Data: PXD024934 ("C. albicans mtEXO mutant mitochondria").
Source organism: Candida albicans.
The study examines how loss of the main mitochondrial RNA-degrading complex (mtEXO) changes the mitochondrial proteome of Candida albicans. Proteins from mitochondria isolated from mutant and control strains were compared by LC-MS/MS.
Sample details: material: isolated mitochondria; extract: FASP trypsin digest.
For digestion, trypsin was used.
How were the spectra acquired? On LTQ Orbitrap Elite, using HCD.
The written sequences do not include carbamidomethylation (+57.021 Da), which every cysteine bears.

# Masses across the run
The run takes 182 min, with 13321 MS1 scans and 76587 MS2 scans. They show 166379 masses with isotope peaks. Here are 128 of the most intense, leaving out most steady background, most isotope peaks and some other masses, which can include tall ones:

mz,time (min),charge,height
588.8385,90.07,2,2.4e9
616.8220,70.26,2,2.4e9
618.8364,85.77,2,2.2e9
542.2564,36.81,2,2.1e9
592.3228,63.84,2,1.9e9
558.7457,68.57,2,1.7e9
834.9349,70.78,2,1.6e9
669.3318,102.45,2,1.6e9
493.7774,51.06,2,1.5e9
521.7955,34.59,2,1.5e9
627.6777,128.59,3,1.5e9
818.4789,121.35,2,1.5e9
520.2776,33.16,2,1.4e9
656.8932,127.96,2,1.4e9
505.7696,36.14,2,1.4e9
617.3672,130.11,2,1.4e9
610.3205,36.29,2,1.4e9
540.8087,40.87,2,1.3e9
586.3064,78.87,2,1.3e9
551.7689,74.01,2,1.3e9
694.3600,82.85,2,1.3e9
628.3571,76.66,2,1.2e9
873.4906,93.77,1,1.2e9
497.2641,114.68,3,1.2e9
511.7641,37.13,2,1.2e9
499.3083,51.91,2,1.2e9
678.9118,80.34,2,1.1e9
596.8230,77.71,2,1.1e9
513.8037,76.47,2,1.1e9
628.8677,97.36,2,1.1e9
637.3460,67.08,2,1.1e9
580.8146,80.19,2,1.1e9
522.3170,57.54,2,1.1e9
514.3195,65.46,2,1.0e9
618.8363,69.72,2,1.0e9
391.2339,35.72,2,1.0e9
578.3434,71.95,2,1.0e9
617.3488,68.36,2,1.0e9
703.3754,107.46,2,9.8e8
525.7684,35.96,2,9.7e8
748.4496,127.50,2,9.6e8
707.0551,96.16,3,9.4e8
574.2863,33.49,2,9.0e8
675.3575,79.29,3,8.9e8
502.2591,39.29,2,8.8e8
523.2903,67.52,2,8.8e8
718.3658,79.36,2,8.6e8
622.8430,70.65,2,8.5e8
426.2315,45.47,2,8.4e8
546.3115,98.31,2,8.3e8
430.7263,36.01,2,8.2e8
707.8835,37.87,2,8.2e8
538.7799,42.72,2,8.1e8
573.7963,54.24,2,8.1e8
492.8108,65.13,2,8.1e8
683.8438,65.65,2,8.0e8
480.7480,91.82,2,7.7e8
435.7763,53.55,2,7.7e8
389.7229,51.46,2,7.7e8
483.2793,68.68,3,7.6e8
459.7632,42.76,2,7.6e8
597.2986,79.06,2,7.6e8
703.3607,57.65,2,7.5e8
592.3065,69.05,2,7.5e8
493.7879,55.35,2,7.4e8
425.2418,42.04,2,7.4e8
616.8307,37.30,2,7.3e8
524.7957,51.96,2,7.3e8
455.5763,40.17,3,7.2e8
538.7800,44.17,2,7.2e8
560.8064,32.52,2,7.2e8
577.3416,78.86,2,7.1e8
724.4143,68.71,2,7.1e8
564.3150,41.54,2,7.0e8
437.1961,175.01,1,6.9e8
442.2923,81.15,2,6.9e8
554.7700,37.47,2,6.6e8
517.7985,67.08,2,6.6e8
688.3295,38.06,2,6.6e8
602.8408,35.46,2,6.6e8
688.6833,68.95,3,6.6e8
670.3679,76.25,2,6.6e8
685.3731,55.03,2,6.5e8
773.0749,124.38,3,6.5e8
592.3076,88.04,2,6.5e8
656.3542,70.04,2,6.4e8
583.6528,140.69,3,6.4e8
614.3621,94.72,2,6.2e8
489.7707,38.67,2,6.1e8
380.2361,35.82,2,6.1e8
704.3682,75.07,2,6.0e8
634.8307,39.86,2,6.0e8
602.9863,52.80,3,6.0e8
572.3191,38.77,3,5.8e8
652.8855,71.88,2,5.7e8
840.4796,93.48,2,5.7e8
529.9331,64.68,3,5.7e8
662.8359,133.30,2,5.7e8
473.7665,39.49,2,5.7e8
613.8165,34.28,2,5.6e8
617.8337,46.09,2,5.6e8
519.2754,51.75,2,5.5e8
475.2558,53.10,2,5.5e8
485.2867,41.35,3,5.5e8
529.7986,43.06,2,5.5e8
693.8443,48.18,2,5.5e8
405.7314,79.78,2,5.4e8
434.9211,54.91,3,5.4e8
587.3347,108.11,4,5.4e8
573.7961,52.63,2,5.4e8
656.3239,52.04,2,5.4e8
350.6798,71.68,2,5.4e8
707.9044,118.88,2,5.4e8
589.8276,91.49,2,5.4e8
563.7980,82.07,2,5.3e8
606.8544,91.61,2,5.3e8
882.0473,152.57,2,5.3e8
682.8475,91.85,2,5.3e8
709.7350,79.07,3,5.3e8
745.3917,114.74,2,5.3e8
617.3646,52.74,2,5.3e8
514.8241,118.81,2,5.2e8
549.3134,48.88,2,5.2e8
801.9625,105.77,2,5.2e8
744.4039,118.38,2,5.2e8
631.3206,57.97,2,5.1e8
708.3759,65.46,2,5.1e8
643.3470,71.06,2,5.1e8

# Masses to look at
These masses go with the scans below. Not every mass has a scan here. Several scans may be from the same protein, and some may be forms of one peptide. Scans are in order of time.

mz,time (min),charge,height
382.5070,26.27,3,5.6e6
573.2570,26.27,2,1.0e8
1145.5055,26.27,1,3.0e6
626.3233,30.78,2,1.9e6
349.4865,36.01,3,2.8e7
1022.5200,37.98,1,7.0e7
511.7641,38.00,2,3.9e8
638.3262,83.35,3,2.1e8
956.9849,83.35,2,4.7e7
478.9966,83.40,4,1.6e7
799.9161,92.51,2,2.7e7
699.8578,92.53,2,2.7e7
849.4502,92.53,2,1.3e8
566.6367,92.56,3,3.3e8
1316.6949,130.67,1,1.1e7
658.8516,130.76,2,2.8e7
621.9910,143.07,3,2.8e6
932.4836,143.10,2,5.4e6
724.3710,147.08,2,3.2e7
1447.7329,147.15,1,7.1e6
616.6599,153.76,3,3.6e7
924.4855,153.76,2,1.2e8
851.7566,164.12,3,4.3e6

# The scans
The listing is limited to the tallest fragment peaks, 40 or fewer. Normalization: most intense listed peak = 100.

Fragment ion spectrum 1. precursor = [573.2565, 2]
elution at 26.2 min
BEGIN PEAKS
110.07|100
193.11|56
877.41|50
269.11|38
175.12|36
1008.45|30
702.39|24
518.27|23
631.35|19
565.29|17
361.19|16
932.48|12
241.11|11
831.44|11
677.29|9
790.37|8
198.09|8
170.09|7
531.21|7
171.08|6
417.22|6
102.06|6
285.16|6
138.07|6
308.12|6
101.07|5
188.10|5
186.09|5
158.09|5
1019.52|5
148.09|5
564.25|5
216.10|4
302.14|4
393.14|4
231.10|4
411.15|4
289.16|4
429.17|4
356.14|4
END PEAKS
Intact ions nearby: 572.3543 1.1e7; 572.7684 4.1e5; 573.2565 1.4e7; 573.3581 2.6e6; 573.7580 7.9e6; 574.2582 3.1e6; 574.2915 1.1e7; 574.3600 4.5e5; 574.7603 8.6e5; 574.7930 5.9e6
Peak labels:
175.12 → y1+ +R
361.19 → y3+ +AD
677.29 → y6+ +NSD
790.37 → y7+ +L
877.41 → y8+ +S
1008.45 → y9+ +M
269.11 → b2+ +HM
356.14 → b3+ +S
158.09 → y1-NH3+
241.11 → a2+
564.25 → p-H2O++
110.07 → imm H
Peptide matches: {"HMSLNSDADR": "secure, 99%"}

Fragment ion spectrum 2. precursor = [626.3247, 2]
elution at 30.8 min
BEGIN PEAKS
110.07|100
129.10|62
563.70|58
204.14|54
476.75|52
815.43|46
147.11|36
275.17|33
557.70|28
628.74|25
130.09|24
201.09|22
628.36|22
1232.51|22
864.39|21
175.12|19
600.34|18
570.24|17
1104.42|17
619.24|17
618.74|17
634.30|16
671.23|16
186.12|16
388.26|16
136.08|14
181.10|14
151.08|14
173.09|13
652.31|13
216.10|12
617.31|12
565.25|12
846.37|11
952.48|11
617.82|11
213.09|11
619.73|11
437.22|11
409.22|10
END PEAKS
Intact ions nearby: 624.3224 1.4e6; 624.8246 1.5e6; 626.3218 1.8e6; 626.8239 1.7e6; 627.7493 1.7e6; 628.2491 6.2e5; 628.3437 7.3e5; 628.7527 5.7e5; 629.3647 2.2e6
Peak labels:
147.11 → y1+ +K
204.14 → y2+ +G
275.17 → y3+ +A
388.26 → y4+ +I
600.34 → y6+ +PD
815.43 → y9+ +GSA
952.48 → y10+ +H
476.75 → y10++
201.09 → b2+ +EA
437.22 → b4+ +VH
652.31 → b7+ +GSA
864.39 → b9+ +PD
129.10 → y1-H2O+
130.09 → y1-NH3+
186.12 → y2-H2O+
634.30 → b7-H2O+
846.37 → b9-H2O+
173.09 → a2+
409.22 → a4+
617.31 → p-H2O++
213.09 → int(PD)
216.10 → int(GSA)
110.07 → imm H
Peptide matches: {"EAVHGSAPDIAGK": "secure, 99%"}

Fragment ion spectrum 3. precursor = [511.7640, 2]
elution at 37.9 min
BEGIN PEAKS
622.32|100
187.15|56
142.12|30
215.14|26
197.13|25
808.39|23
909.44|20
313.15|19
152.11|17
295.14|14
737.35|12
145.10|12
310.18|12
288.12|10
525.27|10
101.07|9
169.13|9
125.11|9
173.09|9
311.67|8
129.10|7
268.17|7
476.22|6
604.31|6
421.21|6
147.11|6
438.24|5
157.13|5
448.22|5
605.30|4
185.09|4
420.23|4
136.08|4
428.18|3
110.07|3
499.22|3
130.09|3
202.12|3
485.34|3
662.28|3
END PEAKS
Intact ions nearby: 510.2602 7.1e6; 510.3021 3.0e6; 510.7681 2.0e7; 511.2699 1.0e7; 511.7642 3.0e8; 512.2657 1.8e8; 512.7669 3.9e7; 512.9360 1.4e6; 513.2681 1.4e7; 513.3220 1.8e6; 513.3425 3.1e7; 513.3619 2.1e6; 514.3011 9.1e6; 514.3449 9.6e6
Peak labels:
147.11 → y1+ +K
310.18 → y2+ +Y
438.24 → y3+ +Q
525.27 → y4+ +S
622.32 → y5+ +P
311.67 → y5++
737.35 → y6+ +D
808.39 → y7+ +A
909.44 → y8+ +T
215.14 → b2+ +LT
129.10 → y1-H2O+
130.09 → y1-NH3+
420.23 → y3-H2O+
421.21 → y3-NH3+
604.31 → y5-H2O+
605.30 → y5-NH3+
197.13 → b2-H2O+
268.17 → b3-H2O+
187.15 → a2+
145.10 → int(TA-CO)
173.09 → int(TA)
185.09 → int(PS)
288.12 → int(TAD)
295.14 → int(PSQ-H2O)
313.15 → int(PSQ)
428.18 → int(DPSQ)
476.22 → int(PSQY)
101.07 → imm Q
136.08 → imm Y
Peptide matches: {"LTADPSQYK": "secure, 99%"}

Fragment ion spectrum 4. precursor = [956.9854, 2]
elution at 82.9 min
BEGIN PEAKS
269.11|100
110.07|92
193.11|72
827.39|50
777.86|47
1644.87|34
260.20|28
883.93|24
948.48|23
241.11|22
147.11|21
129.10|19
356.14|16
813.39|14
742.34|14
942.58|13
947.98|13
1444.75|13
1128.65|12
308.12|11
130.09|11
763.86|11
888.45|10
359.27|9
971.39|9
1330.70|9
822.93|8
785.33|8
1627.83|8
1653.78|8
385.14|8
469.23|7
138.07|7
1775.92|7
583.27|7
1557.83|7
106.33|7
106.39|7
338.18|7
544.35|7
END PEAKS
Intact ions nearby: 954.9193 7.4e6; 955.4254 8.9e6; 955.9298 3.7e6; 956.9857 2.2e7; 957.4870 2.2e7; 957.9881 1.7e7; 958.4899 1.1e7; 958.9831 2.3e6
Compared with scan 1, this peptide measures about 767.46 Da heavier. The peaks in common include that scan's b2+ and b3+. Shifted by that mass: that scan's y1+ to 942.58 (y8+ here), y3+ to 1128.65 (y10+ here), y6+ to 1444.75 (y13+ here), y7+ to 1557.83 (y14+ here), y8+ to 1644.87 (y15+ here).
Peak labels:
147.11 → y1+ +K
260.20 → y2+ +L
359.27 → y3+ +V
544.35 → y5+ +NA
942.58 → y8+ +RIE
1128.65 → y10+ +AD
1330.70 → y12+ +SD
1444.75 → y13+ +N
1557.83 → y14+ +L
1644.87 → y15+ +S
822.93 → y15++
1775.92 → y16+ +M
888.45 → y16++
269.11 → b2+ +HM
356.14 → b3+ +S
469.23 → b4+ +L
583.27 → b5+ +N
785.33 → b7+ +SD
971.39 → b9+ +AD
742.34 → b13++
777.86 → b14++ +A
1653.78 → b15+ +V
827.39 → b15++
883.93 → b16++ +L
129.10 → y1-H2O+
130.09 → y1-NH3+
1627.83 → y15-NH3+
241.11 → a2+
947.98 → p-H2O++
948.48 → p-NH3++
110.07 → imm H
Peptide matches: {"HMSLNSDADRIENAVLK": "secure, 99%"}

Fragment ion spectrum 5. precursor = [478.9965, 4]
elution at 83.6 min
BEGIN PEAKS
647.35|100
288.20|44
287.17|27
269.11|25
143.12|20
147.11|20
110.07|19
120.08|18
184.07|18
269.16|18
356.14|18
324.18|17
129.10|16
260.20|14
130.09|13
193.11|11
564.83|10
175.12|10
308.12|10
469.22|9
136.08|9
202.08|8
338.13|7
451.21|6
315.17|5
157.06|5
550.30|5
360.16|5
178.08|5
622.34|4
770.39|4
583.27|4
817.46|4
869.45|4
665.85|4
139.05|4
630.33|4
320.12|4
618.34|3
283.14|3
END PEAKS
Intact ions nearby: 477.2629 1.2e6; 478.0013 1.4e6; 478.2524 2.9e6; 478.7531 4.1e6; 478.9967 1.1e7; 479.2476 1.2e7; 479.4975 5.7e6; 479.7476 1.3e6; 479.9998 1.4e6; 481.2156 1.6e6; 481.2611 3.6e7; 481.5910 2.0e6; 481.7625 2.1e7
The same neutral mass as scan 4, in a different charge state. Recurring here: that scan's b2+, b3+, b4+, b5+, y1+ and y2+.
Peak labels:
147.11 → y1+ +K
260.20 → y2+ +L
564.83 → y10++
622.34 → y11++ +D
665.85 → y12++ +S
269.11 → b2+ +HM
356.14 → b3+ +S
469.22 → b4+ +L
583.27 → b5+ +N
129.10 → y1-H2O+
130.09 → y1-NH3+
338.13 → b3-H2O+
451.21 → b4-H2O+
315.17 → int(SLN)
110.07 → imm H
Peptide matches: {"HMSLNSDADRIENAVLK": "secure, 99%"}

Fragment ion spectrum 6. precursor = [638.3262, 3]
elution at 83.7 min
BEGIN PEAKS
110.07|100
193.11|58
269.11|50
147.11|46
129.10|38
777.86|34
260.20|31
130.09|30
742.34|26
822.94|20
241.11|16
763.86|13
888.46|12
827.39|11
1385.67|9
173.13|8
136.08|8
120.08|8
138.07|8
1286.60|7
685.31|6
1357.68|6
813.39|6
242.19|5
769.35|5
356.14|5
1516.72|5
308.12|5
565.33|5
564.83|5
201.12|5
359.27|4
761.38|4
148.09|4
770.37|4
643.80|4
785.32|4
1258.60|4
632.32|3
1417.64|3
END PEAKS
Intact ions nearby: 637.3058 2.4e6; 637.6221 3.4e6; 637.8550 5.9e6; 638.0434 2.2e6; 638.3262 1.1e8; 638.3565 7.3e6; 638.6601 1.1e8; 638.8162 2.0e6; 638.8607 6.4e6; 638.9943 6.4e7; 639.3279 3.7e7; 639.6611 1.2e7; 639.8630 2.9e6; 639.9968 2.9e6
The same neutral mass as scan 5, at another charge and at about the same time. Shared peaks include that scan's b2+, b3+, y1+, y2+ and y10++.
Peak labels:
147.11 → y1+ +K
260.20 → y2+ +L
359.27 → y3+ +V
564.83 → y10++
822.94 → y15++
888.46 → y16++ +M
269.11 → b2+ +HM
356.14 → b3+ +S
785.32 → b7+
685.31 → b12++
742.34 → b13++ +N
777.86 → b14++ +A
827.39 → b15++ +V
129.10 → y1-H2O+
130.09 → y1-NH3+
242.19 → y2-H2O+
769.35 → b14-NH3++
241.11 → a2+
632.32 → p-H2O+++
173.13 → int(SL-CO)
201.12 → int(SL)
110.07 → imm H
565.33 → y10++ 13C
Peptide matches: {"HMSLNSDADRIENAVLK": "secure, 99%"}

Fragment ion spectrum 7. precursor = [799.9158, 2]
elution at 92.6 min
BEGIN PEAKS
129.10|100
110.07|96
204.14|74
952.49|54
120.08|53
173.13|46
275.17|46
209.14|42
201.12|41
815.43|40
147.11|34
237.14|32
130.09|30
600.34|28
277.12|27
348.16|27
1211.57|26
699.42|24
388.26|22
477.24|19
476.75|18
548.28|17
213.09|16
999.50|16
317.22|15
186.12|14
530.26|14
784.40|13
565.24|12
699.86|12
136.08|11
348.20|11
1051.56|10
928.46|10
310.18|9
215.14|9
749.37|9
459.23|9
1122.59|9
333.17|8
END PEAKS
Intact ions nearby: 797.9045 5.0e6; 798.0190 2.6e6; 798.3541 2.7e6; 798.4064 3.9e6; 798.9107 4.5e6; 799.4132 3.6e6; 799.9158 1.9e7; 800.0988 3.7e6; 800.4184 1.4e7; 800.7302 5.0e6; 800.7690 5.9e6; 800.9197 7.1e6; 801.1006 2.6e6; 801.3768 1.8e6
Relative to scan 2, the neutral mass is about 347.18 Da heavier. The peaks in common include scan 2's y1+, y2+, y3+, y4+, y6+, y9+, y10+ and y10++. Moved by the same mass: that scan's b2+ to 548.28 (b5+ here), b4+ to 784.40 (b7+ here), b7+ to 999.50 (b10+ here), b9+ to 1211.57 (b12+ here).
Peak labels:
147.11 → y1+ +K
204.14 → y2+ +G
275.17 → y3+ +A
388.26 → y4+ +I
600.34 → y6+ +PD
815.43 → y9+ +GSA
952.49 → y10+ +H
476.75 → y10++
1051.56 → y11+ +V
699.86 → y14++ +FEA
201.12 → b2+ +SI
348.20 → b3+ +F
548.28 → b5+ +EA
784.40 → b7+ +VH
928.46 → b9+ +GS
999.50 → b10+ +A
1211.57 → b12+ +PD
129.10 → y1-H2O+
130.09 → y1-NH3+
186.12 → y2-H2O+
459.23 → b4-H2O+
530.26 → b5-H2O+
173.13 → a2+
209.14 → int(VH-CO)
213.09 → int(PD)
237.14 → int(VH)
277.12 → int(FE)
348.16 → int(FEA)
110.07 → imm H
120.08 → imm F
Peptide matches: {"SIFEAVHGSAPDIAGK": "secure, 99%"}

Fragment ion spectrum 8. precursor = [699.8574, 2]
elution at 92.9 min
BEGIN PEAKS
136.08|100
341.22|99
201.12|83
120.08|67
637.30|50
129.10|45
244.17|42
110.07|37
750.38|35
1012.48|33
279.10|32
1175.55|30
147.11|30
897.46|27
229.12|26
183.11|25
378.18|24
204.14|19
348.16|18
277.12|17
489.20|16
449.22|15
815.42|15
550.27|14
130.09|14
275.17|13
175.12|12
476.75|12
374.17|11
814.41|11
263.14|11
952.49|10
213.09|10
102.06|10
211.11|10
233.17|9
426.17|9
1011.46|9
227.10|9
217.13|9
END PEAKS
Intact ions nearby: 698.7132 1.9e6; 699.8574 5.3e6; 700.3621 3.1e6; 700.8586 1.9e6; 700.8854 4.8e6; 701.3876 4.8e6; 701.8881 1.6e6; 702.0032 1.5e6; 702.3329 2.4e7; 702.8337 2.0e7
Compared with scan 2, the neutral mass is about 147.07 Da heavier. The peaks in common include scan 2's y1+, y2+, y3+, y9+, y10+ and y10++. Moved by the same mass: that scan's b2+ to 348.16 (b3+ here), b9+ to 1011.46 (b10+ here).
Peak labels:
147.11 → y1+ +K
204.14 → y2+ +G
275.17 → y3+ +A
815.42 → y9+
952.49 → y10+ +H
476.75 → y10++
277.12 → b2+ +FE
348.16 → b3+ +A
1011.46 → b10+
129.10 → y1-H2O+
130.09 → y1-NH3+
102.06 → imm E
110.07 → imm H
120.08 → imm F
Peptide matches: {"FEAVHGSAPDIAGK": "secure, 99%"}

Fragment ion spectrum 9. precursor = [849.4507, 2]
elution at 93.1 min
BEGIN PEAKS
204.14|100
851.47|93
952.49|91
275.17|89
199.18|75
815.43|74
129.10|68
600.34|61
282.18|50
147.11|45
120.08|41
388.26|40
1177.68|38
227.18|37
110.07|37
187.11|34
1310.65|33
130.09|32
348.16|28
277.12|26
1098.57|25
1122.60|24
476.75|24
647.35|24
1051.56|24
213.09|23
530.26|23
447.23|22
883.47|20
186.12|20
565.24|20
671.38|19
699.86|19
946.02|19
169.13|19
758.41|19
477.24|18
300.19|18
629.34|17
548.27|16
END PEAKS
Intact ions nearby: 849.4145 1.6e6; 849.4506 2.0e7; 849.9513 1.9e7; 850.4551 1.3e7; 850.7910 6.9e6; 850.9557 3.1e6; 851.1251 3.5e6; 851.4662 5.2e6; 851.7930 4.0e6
Compared with scan 7, this peptide measures about 99.07 Da heavier. The two peak together, so the shorter may have broken off the longer in the ion source. Shared peaks include scan 7's y3+, y4+, y6+, y9+, y10+, y10++, y11+ and y14++. Moved by the same mass: that scan's b2+ to 300.19 (b3+ here), b5+ to 647.35 (b6+ here), b7+ to 883.47 (b8+ here), b10+ to 1098.57 (b11+ here), b12+ to 1310.65 (b13+ here).
Peak labels:
147.11 → y1+ +K
204.14 → y2+ +G
275.17 → y3+ +A
388.26 → y4+ +I
600.34 → y6+ +PD
671.38 → y7+ +A
758.41 → y8+ +S
815.43 → y9+ +G
952.49 → y10+ +H
476.75 → y10++
1051.56 → y11+ +V
1122.60 → y12+ +A
699.86 → y14++ +FE
187.11 → b2+ +VS
300.19 → b3+ +I
647.35 → b6+ +FEA
883.47 → b8+ +VH
1098.57 → b11+ +GSA
1310.65 → b13+ +PD
129.10 → y1-H2O+
130.09 → y1-NH3+
186.12 → y2-H2O+
282.18 → b3-H2O+
629.34 → b6-H2O+
213.09 → int(PD)
277.12 → int(FE)
348.16 → int(FEA)
447.23 → int(FEAV)
110.07 → imm H
120.08 → imm F
Peptide matches: {"VSIFEAVHGSAPDIAGK": "secure, 99%"}

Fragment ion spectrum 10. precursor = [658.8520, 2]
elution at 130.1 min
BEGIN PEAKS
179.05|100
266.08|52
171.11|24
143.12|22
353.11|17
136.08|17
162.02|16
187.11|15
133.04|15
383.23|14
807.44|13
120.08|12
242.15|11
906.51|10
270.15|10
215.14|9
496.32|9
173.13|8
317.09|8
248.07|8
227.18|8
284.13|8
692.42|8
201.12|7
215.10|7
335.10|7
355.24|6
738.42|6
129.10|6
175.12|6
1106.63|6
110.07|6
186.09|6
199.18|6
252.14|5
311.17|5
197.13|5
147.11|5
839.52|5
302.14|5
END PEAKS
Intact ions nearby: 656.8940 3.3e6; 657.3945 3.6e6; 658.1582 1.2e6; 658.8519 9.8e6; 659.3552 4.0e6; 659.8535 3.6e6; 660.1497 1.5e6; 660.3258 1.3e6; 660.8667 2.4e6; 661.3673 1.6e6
Peak labels:
179.05 → y1+ +C
266.08 → y2+ +S
353.11 → y3+ +S
171.11 → b2+ +GL
242.15 → b3+ +A
738.42 → b8+
248.07 → y2-H2O+
335.10 → y3-H2O+
143.12 → a2+
173.13 → int(LS-CO)
186.09 → int(AN)
199.18 → int(LL-CO)
201.12 → int(LS)
227.18 → int(LL)
252.14 → int(PTA-H2O)
270.15 → int(PTA)
383.23 → int(PTAL)
496.32 → int(PTALL)
133.04 → imm C(cam)
Peptide matches: {"GLANPTALLLSSC": "secure, 99%"}

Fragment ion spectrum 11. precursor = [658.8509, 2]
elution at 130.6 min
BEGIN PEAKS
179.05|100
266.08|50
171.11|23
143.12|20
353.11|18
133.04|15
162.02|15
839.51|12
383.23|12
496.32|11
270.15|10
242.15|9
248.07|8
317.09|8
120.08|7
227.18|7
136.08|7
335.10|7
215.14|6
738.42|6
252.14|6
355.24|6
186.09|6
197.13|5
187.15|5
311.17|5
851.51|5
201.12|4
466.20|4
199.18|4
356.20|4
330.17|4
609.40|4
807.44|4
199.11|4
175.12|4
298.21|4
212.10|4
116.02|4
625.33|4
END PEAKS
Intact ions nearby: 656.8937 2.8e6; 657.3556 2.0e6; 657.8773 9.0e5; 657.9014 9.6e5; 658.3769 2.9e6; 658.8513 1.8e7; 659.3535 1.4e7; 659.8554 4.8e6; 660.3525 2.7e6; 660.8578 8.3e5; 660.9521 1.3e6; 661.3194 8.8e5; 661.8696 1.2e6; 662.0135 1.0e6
The same precursor as scan 10. Recurring here: that scan's b2+, b3+, b8+, y1+, y2+ and y3+.
Peak labels:
179.05 → y1+ +C
266.08 → y2+ +S
353.11 → y3+ +S
466.20 → y4+ +L
171.11 → b2+ +GL
242.15 → b3+ +A
356.20 → b4+ +N
625.33 → b7+ +PTA
738.42 → b8+ +L
851.51 → b9+ +L
248.07 → y2-H2O+
335.10 → y3-H2O+
143.12 → a2+
186.09 → int(AN)
199.11 → int(PT)
199.18 → int(LL-CO)
201.12 → int(LS)
212.10 → int(NP)
227.18 → int(LL)
252.14 → int(PTA-H2O)
270.15 → int(PTA)
298.21 → int(ALL)
383.23 → int(PTAL)
496.32 → int(PTALL)
609.40 → int(PTALLL)
133.04 → imm C(cam)
Peptide matches: {"GLANPTALLLSSC": "secure, 99%"}

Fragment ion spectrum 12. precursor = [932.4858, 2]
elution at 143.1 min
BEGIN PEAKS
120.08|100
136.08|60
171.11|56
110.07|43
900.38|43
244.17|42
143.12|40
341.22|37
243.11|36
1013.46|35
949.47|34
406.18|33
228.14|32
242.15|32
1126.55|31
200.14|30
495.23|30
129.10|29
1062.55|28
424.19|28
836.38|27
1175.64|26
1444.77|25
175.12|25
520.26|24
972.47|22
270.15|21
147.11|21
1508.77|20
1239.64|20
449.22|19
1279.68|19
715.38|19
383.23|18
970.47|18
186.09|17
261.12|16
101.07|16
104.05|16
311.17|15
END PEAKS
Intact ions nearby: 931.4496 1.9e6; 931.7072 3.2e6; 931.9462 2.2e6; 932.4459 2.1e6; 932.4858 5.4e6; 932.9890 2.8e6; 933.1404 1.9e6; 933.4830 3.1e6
Peak labels:
175.12 → y1+ +R
900.38 → y7+
1013.46 → y8+ +L
1126.55 → y9+ +L
1239.64 → y10+ +L
1508.77 → y13+ +PTA
171.11 → b2+ +GL
242.15 → b3+ +A
836.38 → y7-CH4SO+
949.47 → y8-CH4SO+
1062.55 → y9-CH4SO+
1175.64 → y10-CH4SO+
1444.77 → y13-CH4SO+
143.12 → a2+
270.15 → int(PTA)
383.23 → int(PTAL)
104.05 → imm M
Peptide matches: {"GLANPTALLLSSCM[Oxidation]MLR": "uncertain, 50%", "GLANPTALLLSSCMM[Oxidation]LR": "uncertain, 50%"}

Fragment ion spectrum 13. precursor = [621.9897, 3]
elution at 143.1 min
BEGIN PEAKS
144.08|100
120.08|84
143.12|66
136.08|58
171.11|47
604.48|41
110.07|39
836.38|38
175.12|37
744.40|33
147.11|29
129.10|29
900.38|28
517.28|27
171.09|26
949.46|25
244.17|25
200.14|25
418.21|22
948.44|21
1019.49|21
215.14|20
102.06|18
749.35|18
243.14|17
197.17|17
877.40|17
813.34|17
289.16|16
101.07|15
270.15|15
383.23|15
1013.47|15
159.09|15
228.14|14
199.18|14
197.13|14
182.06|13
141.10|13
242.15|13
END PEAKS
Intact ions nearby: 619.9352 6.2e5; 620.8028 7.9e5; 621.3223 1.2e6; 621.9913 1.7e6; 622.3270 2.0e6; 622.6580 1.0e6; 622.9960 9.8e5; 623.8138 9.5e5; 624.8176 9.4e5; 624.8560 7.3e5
Relative to scan 10, this peptide measures about 547.26 Da heavier. Recurring here: that scan's b2+ and b3+. Shifted by that mass: scan 10's y2+ to 813.34 (y6+ here), y3+ to 900.38 (y7+ here).
Peak labels:
175.12 → y1+ +R
813.34 → y6+
900.38 → y7+ +S
1013.47 → y8+ +L
171.11 → b2+ +GL
242.15 → b3+ +A
749.35 → y6-CH4SO+
836.38 → y7-CH4SO+
143.12 → a2+
Peptide matches: {"GLANPTALLLSSCM[Oxidation]MLR": "uncertain, 55%", "GLANPTALLLSSCMM[Oxidation]LR": "outside chance, 35%"}

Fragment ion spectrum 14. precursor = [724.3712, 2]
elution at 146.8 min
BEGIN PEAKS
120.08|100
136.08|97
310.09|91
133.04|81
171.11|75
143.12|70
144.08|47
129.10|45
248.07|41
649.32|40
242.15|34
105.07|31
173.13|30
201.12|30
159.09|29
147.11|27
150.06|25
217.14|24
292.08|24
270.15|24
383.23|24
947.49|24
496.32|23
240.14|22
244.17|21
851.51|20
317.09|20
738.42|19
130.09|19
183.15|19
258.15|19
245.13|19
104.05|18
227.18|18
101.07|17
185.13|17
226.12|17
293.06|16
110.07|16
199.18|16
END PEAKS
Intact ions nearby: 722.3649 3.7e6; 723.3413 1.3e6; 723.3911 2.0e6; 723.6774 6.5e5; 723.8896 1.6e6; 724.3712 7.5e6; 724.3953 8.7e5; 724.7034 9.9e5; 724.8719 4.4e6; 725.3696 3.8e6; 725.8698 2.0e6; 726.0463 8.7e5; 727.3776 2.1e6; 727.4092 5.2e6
Compared with scan 10, the neutral mass is about 131.04 Da heavier. Recurring here: scan 10's b2+, b3+ and b8+. Moved by the same mass: scan 10's y1+ to 310.09 (y2+ here).
Peak labels:
150.06 → y1+ +M
310.09 → y2+ +C
171.11 → b2+ +GL
242.15 → b3+ +A
738.42 → b8+
851.51 → b9+ +L
292.08 → y2-H2O+
143.12 → a2+
270.15 → int(PTA)
383.23 → int(PTAL)
496.32 → int(PTALL)
104.05 → imm M
133.04 → imm C(cam)
Peptide matches: {"GLANPTALLLSSCM": "probable, 90%"}

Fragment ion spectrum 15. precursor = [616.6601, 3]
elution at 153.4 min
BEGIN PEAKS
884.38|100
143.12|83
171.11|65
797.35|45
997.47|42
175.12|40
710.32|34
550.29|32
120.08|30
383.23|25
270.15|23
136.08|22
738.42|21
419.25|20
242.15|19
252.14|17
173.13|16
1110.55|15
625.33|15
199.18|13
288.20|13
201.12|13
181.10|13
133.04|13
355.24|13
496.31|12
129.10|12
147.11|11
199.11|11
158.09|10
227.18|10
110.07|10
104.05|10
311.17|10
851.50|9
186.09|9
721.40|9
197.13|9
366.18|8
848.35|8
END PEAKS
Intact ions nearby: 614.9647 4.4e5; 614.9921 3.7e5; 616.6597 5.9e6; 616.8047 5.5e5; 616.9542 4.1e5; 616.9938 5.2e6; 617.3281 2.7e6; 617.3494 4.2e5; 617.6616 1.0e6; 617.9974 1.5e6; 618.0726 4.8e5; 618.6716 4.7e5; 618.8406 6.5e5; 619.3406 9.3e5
Relative to scan 14, the neutral mass is about 400.23 Da heavier. Shared peaks include that scan's b2+, b3+, b8+ and b9+. Moved by the same mass: scan 14's y1+ to 550.29 (y4+ here), y2+ to 710.32 (y5+ here).
Peak labels:
175.12 → y1+ +R
288.20 → y2+ +L
419.25 → y3+ +M
550.29 → y4+ +M
710.32 → y5+ +C
797.35 → y6+ +S
884.38 → y7+ +S
997.47 → y8+ +L
1110.55 → y9+ +L
171.11 → b2+ +GL
242.15 → b3+ +A
625.33 → b7+
738.42 → b8+ +L
851.50 → b9+ +L
158.09 → y1-NH3+
721.40 → b8-NH3+
143.12 → a2+
173.13 → int(LS-CO)
181.10 → int(PT-H2O)
186.09 → int(AN)
199.11 → int(PT)
199.18 → int(LL-CO)
201.12 → int(LS)
227.18 → int(LL)
252.14 → int(PTA-H2O)
270.15 → int(PTA)
383.23 → int(PTAL)
496.31 → int(PTALL)
104.05 → imm M
133.04 → imm C(cam)
Peptide matches: {"GLANPTALLLSSCMMLR": "secure, 99%"}

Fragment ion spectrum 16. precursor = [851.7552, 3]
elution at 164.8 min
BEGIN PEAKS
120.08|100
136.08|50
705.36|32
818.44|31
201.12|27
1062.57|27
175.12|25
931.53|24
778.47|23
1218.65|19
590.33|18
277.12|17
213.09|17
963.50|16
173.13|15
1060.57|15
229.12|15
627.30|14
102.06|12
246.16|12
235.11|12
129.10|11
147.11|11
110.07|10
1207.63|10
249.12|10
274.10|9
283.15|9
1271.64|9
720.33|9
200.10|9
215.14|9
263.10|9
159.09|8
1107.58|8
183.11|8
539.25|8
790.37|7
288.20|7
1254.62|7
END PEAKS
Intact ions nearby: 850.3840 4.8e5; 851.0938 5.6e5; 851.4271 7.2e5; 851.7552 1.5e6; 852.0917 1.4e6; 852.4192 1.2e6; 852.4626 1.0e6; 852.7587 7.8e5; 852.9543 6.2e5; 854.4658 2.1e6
Peak labels:
175.12 → y1+ +R
288.20 → y2+ +L
590.33 → y5+ +NTS
705.36 → y6+ +D
818.44 → y7+ +L
931.53 → y8+ +L
1060.57 → y9+ +E
1207.63 → y10+ +F
229.12 → b2+ +EV
720.33 → b6+
539.25 → b5-H2O+
102.06 → a1+
201.12 → a2+
200.10 → int(AQ)
213.09 → int(PD)
235.11 → int(DF-CO)
249.12 → int(FE-CO)
263.10 → int(DF)
277.12 → int(FE)
627.30 → int(PDVSLD)
120.08 → imm F
136.08 → imm Y
Peptide matches: {"EVAQEYPDVSLDFELLDNTSLR": "probable, 90%"}

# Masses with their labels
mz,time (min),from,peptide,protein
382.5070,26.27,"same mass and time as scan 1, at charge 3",HMSLNSDADR,IDH2
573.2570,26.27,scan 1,HMSLNSDADR,IDH2
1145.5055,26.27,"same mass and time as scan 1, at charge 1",HMSLNSDADR,IDH2
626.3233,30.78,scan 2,EAVHGSAPDIAGK,IDH2
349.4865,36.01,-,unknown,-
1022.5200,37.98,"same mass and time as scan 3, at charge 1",LTADPSQYK,IDH2
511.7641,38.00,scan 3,LTADPSQYK,IDH2
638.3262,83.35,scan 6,HMSLNSDADRIENAVLK,IDH2
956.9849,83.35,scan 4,HMSLNSDADRIENAVLK,IDH2
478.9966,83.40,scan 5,HMSLNSDADRIENAVLK,IDH2
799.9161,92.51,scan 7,SIFEAVHGSAPDIAGK,IDH2
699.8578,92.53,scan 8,FEAVHGSAPDIAGK,IDH2
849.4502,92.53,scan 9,VSIFEAVHGSAPDIAGK,IDH2
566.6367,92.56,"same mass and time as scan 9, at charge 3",VSIFEAVHGSAPDIAGK,IDH2
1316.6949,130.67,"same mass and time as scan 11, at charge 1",GLANPTALLLSSC,IDH2
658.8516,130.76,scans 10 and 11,GLANPTALLLSSC,IDH2
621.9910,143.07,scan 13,GLANPTALLLSSCM[Oxidation]MLR (site uncertain),IDH2
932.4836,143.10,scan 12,GLANPTALLLSSCM[Oxidation]MLR (site uncertain),IDH2
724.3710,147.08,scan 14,GLANPTALLLSSCM,IDH2
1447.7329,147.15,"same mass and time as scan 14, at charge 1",GLANPTALLLSSCM,IDH2
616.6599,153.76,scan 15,GLANPTALLLSSCMMLR,IDH2
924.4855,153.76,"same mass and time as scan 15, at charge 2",GLANPTALLLSSCMMLR,IDH2
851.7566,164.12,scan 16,EVAQEYPDVSLDFELLDNTSLR,IDH2

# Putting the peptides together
- Scans 1, 2, 3, 4, 5, 6, 7, 8, 9, 10, 11, 12, 13, 14, 15 and 16: 11 peptides of Isocitrate dehydrogenase [NAD] subunit 2, mitochondrial (IDH2, A0A1D8PGS5). These scans cover residues 222-252 and 289-339 of its 369 residues.